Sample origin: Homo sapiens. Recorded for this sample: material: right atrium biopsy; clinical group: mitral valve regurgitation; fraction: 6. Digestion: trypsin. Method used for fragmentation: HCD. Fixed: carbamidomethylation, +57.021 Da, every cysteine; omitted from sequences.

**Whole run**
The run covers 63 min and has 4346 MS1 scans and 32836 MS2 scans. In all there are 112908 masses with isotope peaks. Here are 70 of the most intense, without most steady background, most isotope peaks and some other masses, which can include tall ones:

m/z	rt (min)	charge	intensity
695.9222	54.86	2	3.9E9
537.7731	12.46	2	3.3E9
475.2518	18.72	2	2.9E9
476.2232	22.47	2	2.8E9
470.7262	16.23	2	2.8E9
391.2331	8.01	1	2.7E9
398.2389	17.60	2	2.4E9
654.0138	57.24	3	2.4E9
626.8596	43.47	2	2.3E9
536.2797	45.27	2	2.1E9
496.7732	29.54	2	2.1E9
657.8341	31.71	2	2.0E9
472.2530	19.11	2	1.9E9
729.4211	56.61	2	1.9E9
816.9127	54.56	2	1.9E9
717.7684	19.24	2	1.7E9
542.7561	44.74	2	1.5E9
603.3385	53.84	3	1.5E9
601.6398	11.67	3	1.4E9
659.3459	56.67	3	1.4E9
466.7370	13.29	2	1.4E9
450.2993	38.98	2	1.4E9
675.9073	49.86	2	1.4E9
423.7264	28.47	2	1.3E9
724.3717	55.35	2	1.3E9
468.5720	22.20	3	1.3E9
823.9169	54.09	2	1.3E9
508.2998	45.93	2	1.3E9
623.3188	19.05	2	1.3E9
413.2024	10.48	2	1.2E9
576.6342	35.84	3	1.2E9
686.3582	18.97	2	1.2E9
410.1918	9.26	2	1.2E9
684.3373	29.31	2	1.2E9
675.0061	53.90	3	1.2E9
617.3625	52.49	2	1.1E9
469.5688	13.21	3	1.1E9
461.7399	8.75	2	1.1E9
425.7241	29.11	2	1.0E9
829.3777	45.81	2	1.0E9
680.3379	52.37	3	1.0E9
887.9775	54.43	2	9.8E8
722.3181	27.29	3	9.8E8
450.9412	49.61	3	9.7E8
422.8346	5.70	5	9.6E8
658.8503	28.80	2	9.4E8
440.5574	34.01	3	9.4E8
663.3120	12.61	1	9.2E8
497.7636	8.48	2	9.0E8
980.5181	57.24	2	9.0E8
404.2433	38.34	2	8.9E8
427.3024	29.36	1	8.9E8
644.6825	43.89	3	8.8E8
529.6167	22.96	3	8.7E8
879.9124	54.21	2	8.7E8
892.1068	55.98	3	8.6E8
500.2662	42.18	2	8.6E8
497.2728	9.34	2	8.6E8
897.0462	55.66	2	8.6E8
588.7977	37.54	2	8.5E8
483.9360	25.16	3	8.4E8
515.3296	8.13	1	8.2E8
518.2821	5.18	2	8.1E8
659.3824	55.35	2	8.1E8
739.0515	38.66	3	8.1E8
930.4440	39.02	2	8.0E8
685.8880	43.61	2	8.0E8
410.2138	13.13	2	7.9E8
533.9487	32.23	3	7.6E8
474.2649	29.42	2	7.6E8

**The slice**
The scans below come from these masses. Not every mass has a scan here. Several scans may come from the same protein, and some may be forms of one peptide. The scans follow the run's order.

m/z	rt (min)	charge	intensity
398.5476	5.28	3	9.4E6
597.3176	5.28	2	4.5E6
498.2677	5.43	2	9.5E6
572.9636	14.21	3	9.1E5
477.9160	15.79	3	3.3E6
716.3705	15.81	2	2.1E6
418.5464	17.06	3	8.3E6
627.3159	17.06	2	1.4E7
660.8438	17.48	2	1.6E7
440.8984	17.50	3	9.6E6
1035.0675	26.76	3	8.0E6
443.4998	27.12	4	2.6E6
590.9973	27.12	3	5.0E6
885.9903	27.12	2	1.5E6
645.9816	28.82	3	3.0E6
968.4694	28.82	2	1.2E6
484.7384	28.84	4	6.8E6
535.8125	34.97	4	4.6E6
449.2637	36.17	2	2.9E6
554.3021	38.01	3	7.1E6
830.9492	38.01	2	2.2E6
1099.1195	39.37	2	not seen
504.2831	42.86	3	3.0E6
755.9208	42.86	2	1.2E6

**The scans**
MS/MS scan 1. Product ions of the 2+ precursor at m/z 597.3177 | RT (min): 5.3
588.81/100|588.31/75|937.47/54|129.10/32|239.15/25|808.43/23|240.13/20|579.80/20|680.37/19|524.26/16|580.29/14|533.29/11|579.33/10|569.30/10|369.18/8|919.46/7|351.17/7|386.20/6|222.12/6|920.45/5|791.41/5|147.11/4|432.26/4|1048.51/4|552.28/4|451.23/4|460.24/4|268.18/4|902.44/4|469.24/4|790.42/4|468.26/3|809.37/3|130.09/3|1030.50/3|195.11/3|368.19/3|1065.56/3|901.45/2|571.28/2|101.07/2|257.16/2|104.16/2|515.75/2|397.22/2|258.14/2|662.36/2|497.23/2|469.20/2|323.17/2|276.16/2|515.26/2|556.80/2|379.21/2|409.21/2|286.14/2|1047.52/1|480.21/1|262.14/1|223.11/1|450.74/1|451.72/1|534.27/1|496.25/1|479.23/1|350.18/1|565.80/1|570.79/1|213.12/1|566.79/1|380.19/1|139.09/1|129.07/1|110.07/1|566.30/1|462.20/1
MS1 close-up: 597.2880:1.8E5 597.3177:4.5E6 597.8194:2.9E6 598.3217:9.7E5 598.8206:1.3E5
Likeliest peptide: QKEQTFREK (prob. 99%)
From: 2-hydroxyacyl-CoA lyase 2 (ILVBL, A1L0T0)
Fragment matches:
101.07	a1
129.10	y1-H2O
130.09	y1-NH3
147.11	y1
239.15	b2-H2O
240.13	b2-NH3
257.16	b2
258.14	y2-H2O
276.16	y2
368.19	b3-H2O
369.18	b3-NH3
386.20	b3
432.26	y3
450.74	b7-H2O 2+
451.23	b7-NH3 2+
460.24	y7-H2O 2+
469.24	y7 2+
496.25	b4-H2O
497.23	b4-NH3
515.26	b8-H2O 2+
515.75	b8-NH3 2+
524.26	b8 2+
533.29	y8 2+
534.27	int(TFRE)
579.33	y4
588.31	precursor-H2O 2+
588.81	precursor-NH3 2+
662.36	y5-H2O
680.37	y5
790.42	y6-H2O
791.41	y6-NH3
808.43	y6
901.45	b7-NH3
919.46	y7-H2O
920.45	y7-NH3
937.47	y7
1030.50	b8-NH3
1047.52	b8
1065.56	y8

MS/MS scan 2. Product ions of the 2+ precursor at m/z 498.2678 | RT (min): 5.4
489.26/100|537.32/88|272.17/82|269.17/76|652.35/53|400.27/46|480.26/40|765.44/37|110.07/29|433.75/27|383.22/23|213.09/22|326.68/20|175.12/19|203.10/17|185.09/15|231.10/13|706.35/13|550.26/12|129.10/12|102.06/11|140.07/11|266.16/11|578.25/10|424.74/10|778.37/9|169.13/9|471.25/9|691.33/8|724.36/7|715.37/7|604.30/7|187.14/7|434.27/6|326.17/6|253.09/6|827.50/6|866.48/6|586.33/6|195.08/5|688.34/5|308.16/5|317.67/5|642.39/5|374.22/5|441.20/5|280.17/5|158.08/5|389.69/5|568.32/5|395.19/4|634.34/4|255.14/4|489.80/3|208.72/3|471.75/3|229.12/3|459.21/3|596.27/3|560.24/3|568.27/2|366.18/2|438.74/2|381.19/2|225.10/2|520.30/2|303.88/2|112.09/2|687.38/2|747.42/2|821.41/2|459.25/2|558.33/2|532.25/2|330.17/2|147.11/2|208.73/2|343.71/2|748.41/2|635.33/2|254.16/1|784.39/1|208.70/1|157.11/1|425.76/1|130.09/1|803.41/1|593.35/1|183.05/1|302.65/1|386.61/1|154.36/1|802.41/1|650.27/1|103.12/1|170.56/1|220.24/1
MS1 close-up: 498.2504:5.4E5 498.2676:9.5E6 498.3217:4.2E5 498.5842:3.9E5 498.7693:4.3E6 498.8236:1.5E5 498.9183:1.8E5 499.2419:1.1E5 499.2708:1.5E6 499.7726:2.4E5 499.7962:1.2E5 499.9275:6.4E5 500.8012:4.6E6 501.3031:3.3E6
Likeliest peptide: ETLDHKPR (prob. 99%)
From: Dolichyl-diphosphooligosaccharide--protein glycosyltransferase subunit STT3B (STT3B, Q8TCJ2)
Fragment matches:
102.06	a1
110.07	Imm-H
112.09	Imm-R-NH3
157.11	y1-H2O
175.12	y1
203.10	a2
213.09	b2-H2O
225.10	int(DH-CO)
229.12	int(LD)
231.10	b2
253.09	int(DH)
254.16	y2-H2O
255.14	y2-NH3
266.16	int(HK)
269.17	y4 2+
272.17	y2
317.67	y5-H2O 2+
326.17	b3-H2O
326.68	y5 2+
330.17	int(TLD)
366.18	int(LDH)
374.22	y6-H2O 2+
381.19	int(DHK)
383.22	y6 2+
400.27	y3
424.74	y7-H2O 2+
433.75	y7 2+
441.20	b4-H2O
459.21	b4
489.26	precursor-H2O 2+
520.30	y4-NH3
537.32	y4
568.27	a5
578.25	b5-H2O
596.27	b5
634.34	y5-H2O
635.33	y5-NH3
652.35	y5
706.35	b6-H2O
724.36	b6
747.42	y6-H2O
748.41	y6-NH3
765.44	y6
803.41	b7-H2O
821.41	b7
866.48	y7

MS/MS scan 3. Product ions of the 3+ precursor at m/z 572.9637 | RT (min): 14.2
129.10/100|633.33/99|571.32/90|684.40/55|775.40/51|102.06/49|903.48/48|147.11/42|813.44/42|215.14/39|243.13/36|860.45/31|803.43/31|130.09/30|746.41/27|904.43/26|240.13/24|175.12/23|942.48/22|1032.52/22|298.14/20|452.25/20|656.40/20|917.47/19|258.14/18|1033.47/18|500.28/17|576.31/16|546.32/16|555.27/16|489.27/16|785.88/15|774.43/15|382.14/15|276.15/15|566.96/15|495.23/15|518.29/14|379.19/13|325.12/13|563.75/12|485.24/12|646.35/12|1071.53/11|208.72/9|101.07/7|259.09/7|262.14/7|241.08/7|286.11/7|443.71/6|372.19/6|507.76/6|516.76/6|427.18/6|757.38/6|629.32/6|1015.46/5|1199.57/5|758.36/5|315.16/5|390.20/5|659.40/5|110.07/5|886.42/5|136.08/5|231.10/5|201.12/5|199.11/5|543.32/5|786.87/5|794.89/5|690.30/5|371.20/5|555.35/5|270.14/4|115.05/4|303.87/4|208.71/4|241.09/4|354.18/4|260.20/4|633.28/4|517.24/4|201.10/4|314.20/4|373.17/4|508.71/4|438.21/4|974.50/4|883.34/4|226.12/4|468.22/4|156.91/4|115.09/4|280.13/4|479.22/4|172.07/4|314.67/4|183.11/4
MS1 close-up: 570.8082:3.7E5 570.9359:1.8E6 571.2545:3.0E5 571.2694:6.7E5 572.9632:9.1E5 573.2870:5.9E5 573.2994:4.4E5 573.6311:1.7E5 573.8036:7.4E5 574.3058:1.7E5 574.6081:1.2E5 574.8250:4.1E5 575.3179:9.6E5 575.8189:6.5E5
Likeliest peptide: ERTLALEEEQKQDK (prob. 98%)
From: Protein-cysteine N-palmitoyltransferase HHAT-like protein (HHATL, Q9HCP6)
Fragment matches:
101.07	Imm-Q
102.06	a1
129.10	y1-H2O
130.09	y1-NH3
147.11	y1
262.14	y2
314.67	y5-H2O 2+
315.16	y5-NH3 2+
372.19	y3-H2O
373.17	y3-NH3
379.19	y6-H2O 2+
390.20	y3
443.71	y7-H2O 2+
500.28	b4
517.24	y8 2+
518.29	y4
543.32	a5
566.96	precursor-H2O 3+
571.32	b5
629.32	y5-NH3
646.35	y5
656.40	a6
684.40	b6
757.38	y6-H2O
758.36	y6-NH3
775.40	y6
785.88	b13 2+
813.44	b7
886.42	y7-H2O
904.43	y7
942.48	b8
1015.46	y8-H2O
1033.47	y8
1071.53	b9

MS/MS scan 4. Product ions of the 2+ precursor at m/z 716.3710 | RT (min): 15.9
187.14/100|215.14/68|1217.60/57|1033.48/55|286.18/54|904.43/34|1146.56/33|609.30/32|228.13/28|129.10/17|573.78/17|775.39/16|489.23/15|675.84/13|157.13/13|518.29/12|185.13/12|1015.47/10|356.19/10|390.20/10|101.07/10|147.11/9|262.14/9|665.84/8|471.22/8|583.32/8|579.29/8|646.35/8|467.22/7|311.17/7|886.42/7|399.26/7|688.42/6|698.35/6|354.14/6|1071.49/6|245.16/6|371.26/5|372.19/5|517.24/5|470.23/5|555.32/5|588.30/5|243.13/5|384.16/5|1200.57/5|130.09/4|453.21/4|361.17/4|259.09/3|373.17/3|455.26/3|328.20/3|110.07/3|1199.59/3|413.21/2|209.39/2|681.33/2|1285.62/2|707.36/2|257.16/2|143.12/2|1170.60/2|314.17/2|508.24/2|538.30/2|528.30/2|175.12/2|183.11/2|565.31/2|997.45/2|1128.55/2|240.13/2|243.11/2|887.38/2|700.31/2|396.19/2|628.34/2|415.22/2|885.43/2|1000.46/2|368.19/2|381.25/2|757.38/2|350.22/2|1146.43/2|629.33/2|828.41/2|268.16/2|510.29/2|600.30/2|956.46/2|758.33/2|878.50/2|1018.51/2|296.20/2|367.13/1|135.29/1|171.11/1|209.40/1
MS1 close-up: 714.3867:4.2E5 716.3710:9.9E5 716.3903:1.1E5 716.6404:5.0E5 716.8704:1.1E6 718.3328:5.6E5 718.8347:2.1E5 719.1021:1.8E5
Against scan 3, this peptide measures about 285.14 Da lighter. Recurring here: that scan's y2, y3, y4, y5, y6, y7, y8 and y8 2+. Shifted by that mass: that scan's b4 to 215.14 (b2 here), b5 to 286.18 (b3 here), b6 to 399.26 (b4 here), b7 to 528.30 (b5 here).
Likeliest peptide: TLALEEEQKQDK (prob. 99%)
From: Protein-cysteine N-palmitoyltransferase HHAT-like protein (HHATL, Q9HCP6)
Fragment matches:
101.07	Imm-Q
129.10	y1-H2O
130.09	y1-NH3
147.11	y1
157.13	int(LA-CO)
185.13	int(LA)
187.14	a2
215.14	b2
243.13	int(LE)
257.16	int(QK)
259.09	int(EE)
262.14	y2
268.16	b3-H2O
286.18	b3
314.17	int(ALE)
371.26	a4
372.19	y3-H2O
373.17	y3-NH3
381.25	b4-H2O
390.20	y3
399.26	b4
508.24	y8-H2O 2+
510.29	b5-H2O
517.24	y8 2+
518.29	y4
528.30	b5
573.78	y9 2+
600.30	y10-H2O 2+
609.30	y10 2+
628.34	y5-H2O
646.35	y5
665.84	y11 2+
707.36	precursor-H2O 2+
757.38	y6-H2O
775.39	y6
886.42	y7-H2O
904.43	y7
1015.47	y8-H2O
1033.48	y8
1128.55	y9-H2O
1146.56	y9
1170.60	b10
1199.59	y10-H2O
1200.57	y10-NH3
1217.60	y10
1285.62	b11

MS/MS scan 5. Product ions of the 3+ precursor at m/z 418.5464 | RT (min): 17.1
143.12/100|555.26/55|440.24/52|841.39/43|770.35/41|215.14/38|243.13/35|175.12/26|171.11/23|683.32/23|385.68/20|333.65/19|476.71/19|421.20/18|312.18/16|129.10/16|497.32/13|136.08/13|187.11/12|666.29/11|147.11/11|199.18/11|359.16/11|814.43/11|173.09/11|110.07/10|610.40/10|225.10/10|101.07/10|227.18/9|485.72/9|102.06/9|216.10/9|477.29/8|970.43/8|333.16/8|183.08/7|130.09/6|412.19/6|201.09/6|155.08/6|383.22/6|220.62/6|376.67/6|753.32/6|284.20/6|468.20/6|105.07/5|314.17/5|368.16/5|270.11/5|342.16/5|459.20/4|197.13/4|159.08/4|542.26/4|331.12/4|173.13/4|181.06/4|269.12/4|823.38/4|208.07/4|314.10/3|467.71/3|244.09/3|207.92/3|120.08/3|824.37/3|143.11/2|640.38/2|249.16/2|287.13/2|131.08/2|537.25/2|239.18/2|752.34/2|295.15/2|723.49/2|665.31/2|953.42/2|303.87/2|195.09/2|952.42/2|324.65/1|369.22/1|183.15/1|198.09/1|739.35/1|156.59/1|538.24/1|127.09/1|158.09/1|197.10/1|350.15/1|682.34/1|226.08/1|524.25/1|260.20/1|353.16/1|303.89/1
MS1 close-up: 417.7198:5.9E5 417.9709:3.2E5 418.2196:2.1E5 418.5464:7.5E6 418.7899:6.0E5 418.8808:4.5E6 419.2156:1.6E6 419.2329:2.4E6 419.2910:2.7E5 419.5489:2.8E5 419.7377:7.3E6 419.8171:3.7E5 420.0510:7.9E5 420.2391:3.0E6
Likeliest peptide: GLLEASQDGAHR (prob. 99%)
From: Protein-cysteine N-palmitoyltransferase HHAT-like protein (HHATL, Q9HCP6)
Fragment matches:
101.07	Imm-Q
102.06	Imm-E
110.07	Imm-H
131.08	int(AS-CO)
143.12	a2
156.59	y2 2+
158.09	y1-NH3
159.08	int(AS)
171.11	b2
173.09	int(EA-CO)
175.12	y1
183.08	int(EA-H2O)
198.09	int(SQ-H2O)
199.18	int(LL-CO)
201.09	int(EA)
215.14	int(LE-CO)
216.10	int(SQ)
220.62	y4 2+
227.18	int(LL)
243.13	int(LE)
244.09	int(QD)
269.12	int(ASQ-H2O)
284.20	b3
287.13	int(ASQ)
295.15	y2-NH3
312.18	y2
314.17	int(LEA)
331.12	int(SQD)
333.16	y6-H2O 2+
333.65	y6-NH3 2+
342.16	y6 2+
376.67	y7-H2O 2+
383.22	y3
385.68	y7 2+
412.19	y8-H2O 2+
421.20	y8 2+
440.24	y4
476.71	y9-H2O 2+
485.72	y9 2+
537.25	y5-H2O
538.24	y5-NH3
542.26	y10 2+
555.26	y5
665.31	y6-H2O
666.29	y6-NH3
682.34	b7-NH3
683.32	y6
752.34	y7-H2O
753.32	y7-NH3
770.35	y7
823.38	y8-H2O
824.37	y8-NH3
841.39	y8
952.42	y9-H2O
953.42	y9-H2O M+1
970.43	y9

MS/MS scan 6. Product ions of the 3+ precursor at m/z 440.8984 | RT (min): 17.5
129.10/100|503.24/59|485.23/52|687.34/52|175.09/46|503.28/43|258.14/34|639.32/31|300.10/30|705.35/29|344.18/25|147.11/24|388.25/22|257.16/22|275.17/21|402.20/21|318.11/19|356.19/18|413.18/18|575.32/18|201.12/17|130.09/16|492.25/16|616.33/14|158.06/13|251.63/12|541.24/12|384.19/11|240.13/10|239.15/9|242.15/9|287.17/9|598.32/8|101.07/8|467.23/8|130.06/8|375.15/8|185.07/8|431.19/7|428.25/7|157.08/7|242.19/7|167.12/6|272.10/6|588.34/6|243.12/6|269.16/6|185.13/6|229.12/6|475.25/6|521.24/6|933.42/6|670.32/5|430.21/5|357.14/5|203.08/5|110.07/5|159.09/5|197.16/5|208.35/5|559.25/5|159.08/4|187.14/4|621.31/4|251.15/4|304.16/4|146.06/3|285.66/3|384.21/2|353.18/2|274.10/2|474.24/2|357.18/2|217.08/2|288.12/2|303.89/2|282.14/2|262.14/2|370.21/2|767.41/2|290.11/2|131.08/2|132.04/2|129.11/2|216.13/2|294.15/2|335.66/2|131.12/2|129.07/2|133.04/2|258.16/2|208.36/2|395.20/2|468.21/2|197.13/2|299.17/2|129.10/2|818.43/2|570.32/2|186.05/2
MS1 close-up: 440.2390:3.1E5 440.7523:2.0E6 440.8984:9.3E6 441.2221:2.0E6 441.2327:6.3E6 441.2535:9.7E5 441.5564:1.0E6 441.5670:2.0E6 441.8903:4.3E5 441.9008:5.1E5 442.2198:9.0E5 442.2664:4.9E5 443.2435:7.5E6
Likeliest peptide: KSADTLW(ox)DIQK (prob. 90%)
From: L-lactate dehydrogenase B chain (LDHB, P07195)
Fragment matches:
101.07	Imm-Q
129.10	y1-H2O
130.09	y1-NH3
131.08	int(SA-CO)
147.11	y1
159.08	int(SA)
159.09	Imm-W
201.12	int(DI-CO)
216.13	b2
217.08	int(DT)
229.12	int(DI)
242.15	int(IQ)
243.12	b5-H2O 2+
257.16	y2-H2O
258.14	y2-NH3
269.16	b3-H2O
274.10	int(SAD)
275.17	y2
287.17	b3
288.12	int(ADT)
290.11	int(W(ox)D-CO)
318.11	int(W(ox)D)
344.18	y5-H2O 2+
353.18	y5 2+
357.18	int(DIQ)
375.15	int(SADT)
384.19	b4-H2O
388.25	y3
402.20	b4
431.19	int(LW(ox)D)
475.25	a5
485.23	b5-H2O
503.24	b5
503.28	y4
559.25	int(W(ox)DIQ)
588.34	a6
598.32	b6-H2O
616.33	b6
687.34	y5-H2O
705.35	y5
818.43	y6
933.42	b8

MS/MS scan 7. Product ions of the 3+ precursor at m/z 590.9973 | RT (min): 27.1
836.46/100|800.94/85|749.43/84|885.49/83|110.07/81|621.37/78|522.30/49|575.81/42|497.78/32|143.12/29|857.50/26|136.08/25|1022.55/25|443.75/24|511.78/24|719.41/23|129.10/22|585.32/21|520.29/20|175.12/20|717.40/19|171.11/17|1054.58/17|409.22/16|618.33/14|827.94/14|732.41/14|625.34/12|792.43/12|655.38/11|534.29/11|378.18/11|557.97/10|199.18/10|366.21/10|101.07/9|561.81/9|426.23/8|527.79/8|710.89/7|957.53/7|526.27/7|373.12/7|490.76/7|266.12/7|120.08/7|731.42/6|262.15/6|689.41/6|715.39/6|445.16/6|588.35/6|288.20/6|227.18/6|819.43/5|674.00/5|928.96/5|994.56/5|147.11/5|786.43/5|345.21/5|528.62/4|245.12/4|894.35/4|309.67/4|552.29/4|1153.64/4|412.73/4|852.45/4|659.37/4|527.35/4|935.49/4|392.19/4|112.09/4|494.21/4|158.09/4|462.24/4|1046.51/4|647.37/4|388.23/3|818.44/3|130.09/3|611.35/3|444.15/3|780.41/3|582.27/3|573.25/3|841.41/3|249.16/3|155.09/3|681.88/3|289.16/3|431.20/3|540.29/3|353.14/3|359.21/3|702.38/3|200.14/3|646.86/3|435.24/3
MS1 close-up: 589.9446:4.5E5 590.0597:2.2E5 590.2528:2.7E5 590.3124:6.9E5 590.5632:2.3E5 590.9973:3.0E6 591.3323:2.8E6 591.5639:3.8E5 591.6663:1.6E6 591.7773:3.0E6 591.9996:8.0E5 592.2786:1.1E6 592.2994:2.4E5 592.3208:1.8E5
Likeliest peptide: VAYQRVPAHQVLFSR (prob. 99%)
From: Dysferlin (DYSF, O75923)
Fragment matches:
101.07	Imm-Q
110.07	Imm-H
112.09	Imm-R-NH3
120.08	Imm-F
136.08	Imm-Y
143.12	a2
158.09	y1-NH3
171.11	b2
175.12	y1
245.12	y2-NH3
262.15	y2
266.12	int(HQ)
309.67	b5 2+
359.21	b6 2+
366.21	y6-H2O 2+
392.19	y3-NH3
409.22	y3
443.75	y7 2+
511.78	b9 2+
522.30	y4
527.79	y9 2+
534.29	y13 3+
557.97	y14 3+
575.81	b10 2+
585.32	precursor-NH3 3+
618.33	b5
621.37	y5
625.34	b11 2+
646.86	y11-NH3 2+
647.37	y11-NH3 2+ M+1
655.38	y11 2+
681.88	b12 2+
689.41	a6
710.89	y12-NH3 2+
717.40	b6
719.41	y12 2+
731.42	y6-H2O
732.41	y6-NH3
749.43	y6
792.43	y13-NH3 2+
800.94	y13 2+
827.94	y14-NH3 2+
836.46	y14 2+
857.50	a8
885.49	b8
957.53	y8
994.56	a9
1022.55	b9
1054.58	y9
1153.64	y10

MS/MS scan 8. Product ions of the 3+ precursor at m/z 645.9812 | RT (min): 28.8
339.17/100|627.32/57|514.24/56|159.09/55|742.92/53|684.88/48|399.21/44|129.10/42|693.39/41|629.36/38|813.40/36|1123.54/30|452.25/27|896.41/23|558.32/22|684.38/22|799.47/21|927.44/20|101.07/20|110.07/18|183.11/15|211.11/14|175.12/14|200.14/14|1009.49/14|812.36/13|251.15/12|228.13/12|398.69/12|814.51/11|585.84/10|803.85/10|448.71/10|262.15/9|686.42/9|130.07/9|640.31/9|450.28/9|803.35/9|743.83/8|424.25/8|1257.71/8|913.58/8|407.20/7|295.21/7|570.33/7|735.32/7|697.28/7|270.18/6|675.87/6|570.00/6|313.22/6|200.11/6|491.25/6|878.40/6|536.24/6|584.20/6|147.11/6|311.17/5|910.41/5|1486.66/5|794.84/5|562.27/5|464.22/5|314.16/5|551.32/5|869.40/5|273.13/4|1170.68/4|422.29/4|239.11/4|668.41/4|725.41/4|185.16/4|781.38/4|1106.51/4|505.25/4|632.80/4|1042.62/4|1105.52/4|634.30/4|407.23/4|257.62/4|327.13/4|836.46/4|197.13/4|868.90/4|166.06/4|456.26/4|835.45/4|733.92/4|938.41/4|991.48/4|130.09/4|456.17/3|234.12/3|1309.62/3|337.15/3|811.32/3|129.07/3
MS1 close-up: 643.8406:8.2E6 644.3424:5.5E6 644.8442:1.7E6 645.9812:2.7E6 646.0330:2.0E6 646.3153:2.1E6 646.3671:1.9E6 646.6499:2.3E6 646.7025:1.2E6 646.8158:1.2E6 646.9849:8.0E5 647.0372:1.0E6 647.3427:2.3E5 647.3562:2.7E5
Likeliest peptide: AKLHTDDDLNWLDHSR (prob. 99%)
From: Talin-2 (TLN2, Q9Y4G6)
Fragment matches:
110.07	Imm-H
159.09	Imm-W
175.12	y1
183.11	b2-NH3
200.11	y3 2+
200.14	b2
228.13	int(LN)
239.11	int(HT)
251.15	int(LH)
257.62	y4 2+
262.15	y2
295.21	b3-H2O
313.22	b3
314.16	y5 2+
398.69	y6-NH3 2+
399.21	y3
407.20	y6 2+
422.29	a4
448.71	b8 2+
450.28	b4
464.22	y7 2+
505.25	b9 2+
514.24	y4
562.27	b10 2+
627.32	y5
640.31	precursor-NH3 3+
735.32	y12-NH3 2+
743.83	y12 2+
781.38	b7
803.35	y13-H2O 2+
803.85	y13-NH3 2+
812.36	y13 2+
813.40	y6
868.90	y14 2+
869.40	y14 2+ M+1
878.40	b8-H2O
896.41	b8
910.41	y7-NH3
927.44	y7
991.48	b9-H2O
1009.49	b9
1105.52	b10-H2O
1106.51	b10-NH3
1123.54	b10
1309.62	b11
1486.66	y12

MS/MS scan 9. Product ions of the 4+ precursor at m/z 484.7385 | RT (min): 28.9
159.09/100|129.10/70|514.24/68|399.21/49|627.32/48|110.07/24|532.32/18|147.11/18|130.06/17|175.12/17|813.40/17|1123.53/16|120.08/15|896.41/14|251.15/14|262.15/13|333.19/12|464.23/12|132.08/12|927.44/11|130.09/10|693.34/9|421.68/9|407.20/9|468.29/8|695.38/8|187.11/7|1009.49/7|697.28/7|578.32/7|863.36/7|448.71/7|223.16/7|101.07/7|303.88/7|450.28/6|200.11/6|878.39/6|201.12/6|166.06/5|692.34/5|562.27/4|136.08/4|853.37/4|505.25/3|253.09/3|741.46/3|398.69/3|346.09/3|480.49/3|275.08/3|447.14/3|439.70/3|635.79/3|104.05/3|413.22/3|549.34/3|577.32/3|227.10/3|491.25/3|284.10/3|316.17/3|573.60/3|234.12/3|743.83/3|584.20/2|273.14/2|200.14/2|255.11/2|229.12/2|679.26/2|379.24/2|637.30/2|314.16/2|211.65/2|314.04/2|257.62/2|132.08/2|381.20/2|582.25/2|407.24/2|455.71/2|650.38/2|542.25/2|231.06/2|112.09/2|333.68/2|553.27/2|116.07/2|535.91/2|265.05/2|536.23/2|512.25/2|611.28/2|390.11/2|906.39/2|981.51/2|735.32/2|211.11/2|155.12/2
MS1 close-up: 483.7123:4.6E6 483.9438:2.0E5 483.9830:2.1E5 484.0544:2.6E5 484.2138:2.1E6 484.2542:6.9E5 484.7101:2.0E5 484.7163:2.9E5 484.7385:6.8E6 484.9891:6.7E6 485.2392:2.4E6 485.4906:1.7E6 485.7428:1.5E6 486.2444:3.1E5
Same neutral mass as scan 8, in a different charge state and at about the same time. Shared peaks include scan 8's y4 2+, y5, y5 2+, y6, y6 2+, y7, y7 2+ and y12 2+.
Likeliest peptide: AKLHTDDDLNWLDHSR (prob. 98%)
From: Talin-2 (TLN2, Q9Y4G6)
Fragment matches:
110.07	Imm-H
112.09	Imm-R-NH3
159.09	Imm-W
175.12	y1
200.11	y3 2+
200.14	b2
201.12	int(DL-CO)
223.16	int(LH-CO)
229.12	int(DL)
231.06	int(DD)
251.15	int(LH)
253.09	int(DH)
257.62	y4 2+
262.15	y2
314.16	y5 2+
333.68	b6 2+
346.09	int(DDD)
379.24	int(KLH)
381.20	y3-H2O
398.69	y6-NH3 2+
399.21	y3
407.20	y6 2+
439.70	b8-H2O 2+
447.14	int(TDDD)
448.71	b8 2+
450.28	b4
455.71	y7-NH3 2+
464.23	y7 2+
505.25	b9 2+
512.25	y8-NH3 2+
514.24	y4
553.27	b10-H2O 2+
562.27	b10 2+
627.32	y5
635.79	y10 2+
735.32	y12-NH3 2+
743.83	y12 2+
813.40	y6
878.39	b8-H2O
896.41	b8
927.44	y7
1009.49	b9
1123.53	b10

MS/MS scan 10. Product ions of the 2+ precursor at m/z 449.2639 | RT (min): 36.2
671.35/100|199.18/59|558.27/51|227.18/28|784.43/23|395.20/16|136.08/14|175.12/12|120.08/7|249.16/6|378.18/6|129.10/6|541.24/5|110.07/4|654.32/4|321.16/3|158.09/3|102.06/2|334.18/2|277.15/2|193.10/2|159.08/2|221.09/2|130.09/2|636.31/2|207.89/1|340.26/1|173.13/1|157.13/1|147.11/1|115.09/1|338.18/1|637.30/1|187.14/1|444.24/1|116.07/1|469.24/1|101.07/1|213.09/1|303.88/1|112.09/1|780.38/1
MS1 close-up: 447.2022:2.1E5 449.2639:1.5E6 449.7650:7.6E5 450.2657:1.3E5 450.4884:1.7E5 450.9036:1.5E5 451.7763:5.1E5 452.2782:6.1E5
Likeliest peptide: LLLYGYR (prob. 99%)
From: Nucleoside diphosphate-linked moiety X motif 6 (NUDT6, P53370)
Fragment matches:
112.09	Imm-R-NH3
136.08	Imm-Y
158.09	y1-NH3
175.12	y1
193.10	int(YG-CO)
199.18	a2
221.09	int(YG)
227.18	b2
249.16	int(LY-CO)
277.15	int(LY)
321.16	y2-NH3
334.18	int(LYG)
338.18	y2
340.26	b3
378.18	y3-NH3
395.20	y3
541.24	y4-NH3
558.27	y4
654.32	y5-NH3
671.35	y5
784.43	y6

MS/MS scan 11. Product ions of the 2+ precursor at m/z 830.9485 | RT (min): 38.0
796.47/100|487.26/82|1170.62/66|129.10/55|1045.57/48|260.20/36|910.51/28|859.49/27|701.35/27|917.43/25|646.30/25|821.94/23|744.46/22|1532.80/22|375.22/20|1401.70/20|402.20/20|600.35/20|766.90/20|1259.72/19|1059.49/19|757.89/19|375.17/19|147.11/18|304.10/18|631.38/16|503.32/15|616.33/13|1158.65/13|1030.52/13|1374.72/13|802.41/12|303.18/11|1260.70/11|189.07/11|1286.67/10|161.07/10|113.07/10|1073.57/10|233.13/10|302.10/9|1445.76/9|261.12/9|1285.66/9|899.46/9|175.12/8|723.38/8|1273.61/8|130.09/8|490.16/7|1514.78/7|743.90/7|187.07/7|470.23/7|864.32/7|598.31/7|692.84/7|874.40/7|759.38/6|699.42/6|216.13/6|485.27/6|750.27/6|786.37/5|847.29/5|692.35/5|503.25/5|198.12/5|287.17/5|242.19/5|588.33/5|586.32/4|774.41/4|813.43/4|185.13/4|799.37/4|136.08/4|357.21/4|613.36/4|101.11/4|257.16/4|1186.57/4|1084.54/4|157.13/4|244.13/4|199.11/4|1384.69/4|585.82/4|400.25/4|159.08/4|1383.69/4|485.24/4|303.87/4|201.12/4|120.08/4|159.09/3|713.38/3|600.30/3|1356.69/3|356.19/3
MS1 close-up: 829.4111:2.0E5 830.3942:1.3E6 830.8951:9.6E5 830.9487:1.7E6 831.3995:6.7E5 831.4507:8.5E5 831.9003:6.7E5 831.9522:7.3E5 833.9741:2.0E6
Against scan 6, this peptide measures about 340.21 Da heavier. The peaks in common include that scan's b2, b3, b4, b5, b6 and y1. Shifted by that mass: that scan's y5 to 1045.57 (y8 here), y6 to 1158.65 (y9 here).
Likeliest peptide: KSADTLWDIQKDLK (prob. 99%)
From: L-lactate dehydrogenase B chain (LDHB, P07195)
Fragment matches:
101.11	a1
129.10	y1-H2O
130.09	y1-NH3
147.11	y1
159.08	int(SA)
159.09	Imm-W
187.07	int(AD)
198.12	b2-H2O
199.11	b2-NH3
216.13	b2
242.19	y2-H2O
244.13	int(KD)
257.16	int(QK)
260.20	y2
287.17	b3
357.21	y3-H2O
375.22	y3
402.20	b4
485.24	b5-H2O
485.27	int(DIQK)
503.25	b5
503.32	y4
588.33	a6
598.31	b6-H2O
613.36	y5-H2O
616.33	b6
631.38	y5
692.35	b12-H2O 2+
692.84	b12-NH3 2+
701.35	b12 2+
723.38	y12 2+
744.46	y6
757.89	b13 2+
766.90	y13 2+
774.41	a7
802.41	b7
821.94	precursor-H2O 2+
859.49	y7
917.43	b8
1030.52	b9
1045.57	y8
1158.65	y9
1286.67	b11
1374.72	y11
1383.69	b12-H2O
1384.69	b12-H2O M+1
1401.70	b12
1445.76	y12
1514.78	b13
1532.80	y13

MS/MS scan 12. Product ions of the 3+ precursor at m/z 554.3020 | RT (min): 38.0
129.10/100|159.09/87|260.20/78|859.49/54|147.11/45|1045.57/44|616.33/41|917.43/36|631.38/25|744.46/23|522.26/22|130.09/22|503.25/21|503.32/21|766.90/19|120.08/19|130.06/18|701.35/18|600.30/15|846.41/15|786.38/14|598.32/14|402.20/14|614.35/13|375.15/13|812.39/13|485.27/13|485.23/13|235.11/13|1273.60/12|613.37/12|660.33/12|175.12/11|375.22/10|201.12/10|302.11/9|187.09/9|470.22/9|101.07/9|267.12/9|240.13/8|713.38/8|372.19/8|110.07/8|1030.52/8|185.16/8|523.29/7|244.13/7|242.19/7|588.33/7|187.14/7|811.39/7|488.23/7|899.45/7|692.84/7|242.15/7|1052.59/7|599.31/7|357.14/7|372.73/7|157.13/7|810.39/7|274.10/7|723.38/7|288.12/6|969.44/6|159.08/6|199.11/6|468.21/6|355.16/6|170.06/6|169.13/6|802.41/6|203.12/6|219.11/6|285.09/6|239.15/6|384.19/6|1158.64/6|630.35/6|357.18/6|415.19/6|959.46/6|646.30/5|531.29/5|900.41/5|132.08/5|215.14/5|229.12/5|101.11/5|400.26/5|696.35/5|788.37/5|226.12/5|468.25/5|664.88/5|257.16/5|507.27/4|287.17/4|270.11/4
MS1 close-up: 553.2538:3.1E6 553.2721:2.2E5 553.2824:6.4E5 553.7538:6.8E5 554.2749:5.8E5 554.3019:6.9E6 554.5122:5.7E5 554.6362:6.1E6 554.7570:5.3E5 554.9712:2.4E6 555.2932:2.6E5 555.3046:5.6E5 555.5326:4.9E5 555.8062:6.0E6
Same neutral mass as scan 11, at another charge and at about the same time. Recurring here: that scan's y4, y5, y6, y7, y8, y9, y12 2+ and y13 2+.
Likeliest peptide: KSADTLWDIQKDLK (prob. 99%)
From: L-lactate dehydrogenase B chain (LDHB, P07195)
Fragment matches:
101.07	Imm-Q
101.11	a1
129.10	y1-H2O
130.09	y1-NH3
147.11	y1
159.08	int(SA)
159.09	Imm-W
187.14	int(TL-CO)
199.11	b2-NH3
201.12	int(DI-CO)
215.14	int(TL)
229.12	int(DI)
242.15	int(IQ)
242.19	y2-H2O
244.13	int(KD)
257.16	int(QK)
260.20	y2
270.11	int(ADT-H2O)
274.10	int(SAD)
287.17	b3
288.12	int(ADT)
302.11	int(WD)
357.18	int(DIQ)
372.19	int(QKD)
372.73	y6 2+
375.15	int(SADT)
375.22	y3
384.19	b4-H2O
402.20	b4
415.19	int(LWD)
485.23	b5-H2O
485.27	int(DIQK)
503.25	b5
503.32	y4
523.29	y8 2+
588.33	a6
598.32	b6-H2O
599.31	b6-NH3
613.37	y5-H2O
614.35	y5-NH3
616.33	b6
630.35	y10 2+
631.38	y5
692.84	b12-NH3 2+
701.35	b12 2+
723.38	y12 2+
744.46	y6
766.90	y13 2+
802.41	b7
859.49	y7
900.41	b8-NH3
917.43	b8
1030.52	b9
1045.57	y8
1158.64	y9

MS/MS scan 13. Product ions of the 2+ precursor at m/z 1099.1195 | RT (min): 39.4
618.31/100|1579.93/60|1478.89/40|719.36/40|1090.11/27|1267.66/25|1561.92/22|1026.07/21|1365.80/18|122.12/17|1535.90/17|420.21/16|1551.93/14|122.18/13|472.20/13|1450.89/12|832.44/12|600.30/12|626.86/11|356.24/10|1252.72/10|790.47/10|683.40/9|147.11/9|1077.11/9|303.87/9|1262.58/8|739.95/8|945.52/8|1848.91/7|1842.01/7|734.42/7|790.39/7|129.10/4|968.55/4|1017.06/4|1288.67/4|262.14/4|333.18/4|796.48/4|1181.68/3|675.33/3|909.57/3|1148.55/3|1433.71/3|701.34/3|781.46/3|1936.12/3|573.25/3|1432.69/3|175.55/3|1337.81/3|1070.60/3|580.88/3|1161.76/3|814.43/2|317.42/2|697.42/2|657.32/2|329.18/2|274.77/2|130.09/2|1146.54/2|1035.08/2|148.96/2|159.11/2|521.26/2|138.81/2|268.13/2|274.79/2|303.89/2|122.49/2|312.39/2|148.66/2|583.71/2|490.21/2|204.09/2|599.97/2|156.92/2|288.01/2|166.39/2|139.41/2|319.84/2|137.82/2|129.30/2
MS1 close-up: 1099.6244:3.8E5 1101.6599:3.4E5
Likeliest peptide: AKRPLMVLGSQALLTPTSADK (prob. 99%)
From: 2-hydroxyacyl-CoA lyase 2 (ILVBL, A1L0T0)
Fragment matches:
129.10	y1-H2O
130.09	y1-NH3
147.11	y1
262.14	y2
333.18	y3
356.24	b3
420.21	y4
472.20	int(PTSAD)
521.26	y5
600.30	y6-H2O
618.31	y6
626.86	b12 2+
683.40	b13 2+
697.42	b6
701.34	y7-H2O
719.36	y7
739.95	b14 2+
781.46	b15-H2O 2+
790.47	b15 2+
796.48	b7
814.43	y8-H2O
832.44	y8
909.57	b8
945.52	y9
968.55	b19 2+
1017.06	b20-H2O 2+
1026.07	b20 2+
1090.11	precursor-H2O 2+
1181.68	b11
1252.72	b12
1288.67	y13
1337.81	a13
1365.80	b13
1450.89	a14
1478.89	b14
1551.93	a15
1561.92	b15-H2O
1579.93	b15
1842.01	y18
1936.12	b19

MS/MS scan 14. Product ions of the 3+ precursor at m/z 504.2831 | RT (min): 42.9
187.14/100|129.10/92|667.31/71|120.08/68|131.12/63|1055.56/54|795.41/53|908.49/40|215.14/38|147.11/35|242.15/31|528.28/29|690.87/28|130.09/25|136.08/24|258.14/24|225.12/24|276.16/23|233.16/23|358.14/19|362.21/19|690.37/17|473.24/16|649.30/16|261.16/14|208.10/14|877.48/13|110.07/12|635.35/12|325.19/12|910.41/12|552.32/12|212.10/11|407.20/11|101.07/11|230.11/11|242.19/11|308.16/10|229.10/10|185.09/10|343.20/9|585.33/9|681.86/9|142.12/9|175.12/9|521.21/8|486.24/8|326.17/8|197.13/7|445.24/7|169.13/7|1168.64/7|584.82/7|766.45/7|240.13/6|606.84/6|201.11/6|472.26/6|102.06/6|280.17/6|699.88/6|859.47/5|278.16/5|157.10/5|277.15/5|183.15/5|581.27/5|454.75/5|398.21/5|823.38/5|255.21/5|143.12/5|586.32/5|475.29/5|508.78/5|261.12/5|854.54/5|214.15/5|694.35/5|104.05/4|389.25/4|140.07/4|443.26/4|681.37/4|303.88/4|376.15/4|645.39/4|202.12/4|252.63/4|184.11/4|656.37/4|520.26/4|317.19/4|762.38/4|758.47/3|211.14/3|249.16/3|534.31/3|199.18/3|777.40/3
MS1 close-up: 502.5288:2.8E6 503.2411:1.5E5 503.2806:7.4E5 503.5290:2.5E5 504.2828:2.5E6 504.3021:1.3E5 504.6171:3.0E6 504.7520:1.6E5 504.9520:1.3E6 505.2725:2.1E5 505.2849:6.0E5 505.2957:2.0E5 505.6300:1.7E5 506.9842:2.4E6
Likeliest peptide: LQTIFLKYPMEK (prob. 99%)
From: Dysferlin (DYSF, O75923)
Fragment matches:
101.07	Imm-Q
102.06	Imm-E
104.05	Imm-M
120.08	Imm-F
129.10	y1-H2O
130.09	y1-NH3
136.08	Imm-Y
147.11	y1
187.14	int(TI-CO)
197.13	int(TI-H2O)
201.11	int(PM-CO)
202.12	int(QT-CO)
212.10	int(QT-H2O)
214.15	a2
215.14	int(TI)
225.12	b2-NH3
229.10	int(PM)
230.11	int(QT)
233.16	int(IF-CO)
242.15	b2
242.19	int(LK)
252.63	y4 2+
258.14	y2-H2O
261.12	int(YP)
261.16	int(IF)
276.16	y2
325.19	b3-H2O
326.17	b3-NH3
343.20	b3
358.14	int(PME)
362.21	int(TIF)
389.25	int(FLK)
398.21	y6 2+
407.20	y3
454.75	y7 2+
475.29	int(TIFL)
486.24	y4-H2O
520.26	int(KYPM)
521.21	int(YPME)
528.28	y8 2+
552.32	int(FLKY)
584.82	y9 2+
586.32	b5-NH3
635.35	y10 2+
649.30	y5-H2O
667.31	y5
690.37	y11-H2O 2+
690.87	y11-NH3 2+
777.40	y6-H2O
795.41	y6
908.49	y7
1055.56	y8
1168.64	y9

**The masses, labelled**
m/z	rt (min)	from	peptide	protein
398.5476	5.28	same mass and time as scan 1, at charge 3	QKEQTFREK	ILVBL
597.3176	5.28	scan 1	QKEQTFREK	ILVBL
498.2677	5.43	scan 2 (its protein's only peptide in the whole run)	ETLDHKPR	STT3B (rests on one peptide)
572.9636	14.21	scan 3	ERTLALEEEQKQDK	HHATL
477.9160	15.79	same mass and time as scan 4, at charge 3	TLALEEEQKQDK	HHATL
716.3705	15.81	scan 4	TLALEEEQKQDK	HHATL
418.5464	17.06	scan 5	GLLEASQDGAHR	HHATL
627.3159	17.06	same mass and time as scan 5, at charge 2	GLLEASQDGAHR	HHATL
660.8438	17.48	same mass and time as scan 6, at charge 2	KSADTLW(ox)DIQK	LDHB
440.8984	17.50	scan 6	KSADTLW(ox)DIQK	LDHB
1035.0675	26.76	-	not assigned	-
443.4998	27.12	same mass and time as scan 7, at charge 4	VAYQRVPAHQVLFSR	DYSF
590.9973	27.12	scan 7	VAYQRVPAHQVLFSR	DYSF
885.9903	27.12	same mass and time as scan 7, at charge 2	VAYQRVPAHQVLFSR	DYSF
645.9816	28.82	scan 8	AKLHTDDDLNWLDHSR	TLN2
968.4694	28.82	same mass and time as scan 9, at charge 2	AKLHTDDDLNWLDHSR	TLN2
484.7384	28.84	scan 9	AKLHTDDDLNWLDHSR	TLN2
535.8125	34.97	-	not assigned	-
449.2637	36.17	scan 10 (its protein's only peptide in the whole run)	LLLYGYR	NUDT6 (rests on one peptide)
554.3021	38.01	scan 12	KSADTLWDIQKDLK	LDHB
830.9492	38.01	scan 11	KSADTLWDIQKDLK	LDHB
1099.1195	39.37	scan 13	AKRPLMVLGSQALLTPTSADK	ILVBL
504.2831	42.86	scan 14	LQTIFLKYPMEK	DYSF
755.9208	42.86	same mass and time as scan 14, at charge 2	LQTIFLKYPMEK	DYSF

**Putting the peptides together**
- Scans 1 and 13: 2 peptides of 2-hydroxyacyl-CoA lyase 2 (ILVBL, A1L0T0). These scans cover residues 283-303 and 428-436 of its 632 residues.
- Scans 3, 4 and 5: 3 peptides of Protein-cysteine N-palmitoyltransferase HHAT-like protein (HHATL, Q9HCP6). These scans cover residues 29-40 and 487-500 of its 504 residues.
- Scans 6, 11 and 12: 2 peptides of L-lactate dehydrogenase B chain (LDHB, P07195). These scans cover residues 319-332 of its 334 residues.
- Scans 7 and 14: 2 peptides of Dysferlin (DYSF, O75923). These scans cover residues 804-818 and 831-842 of its 2080 residues.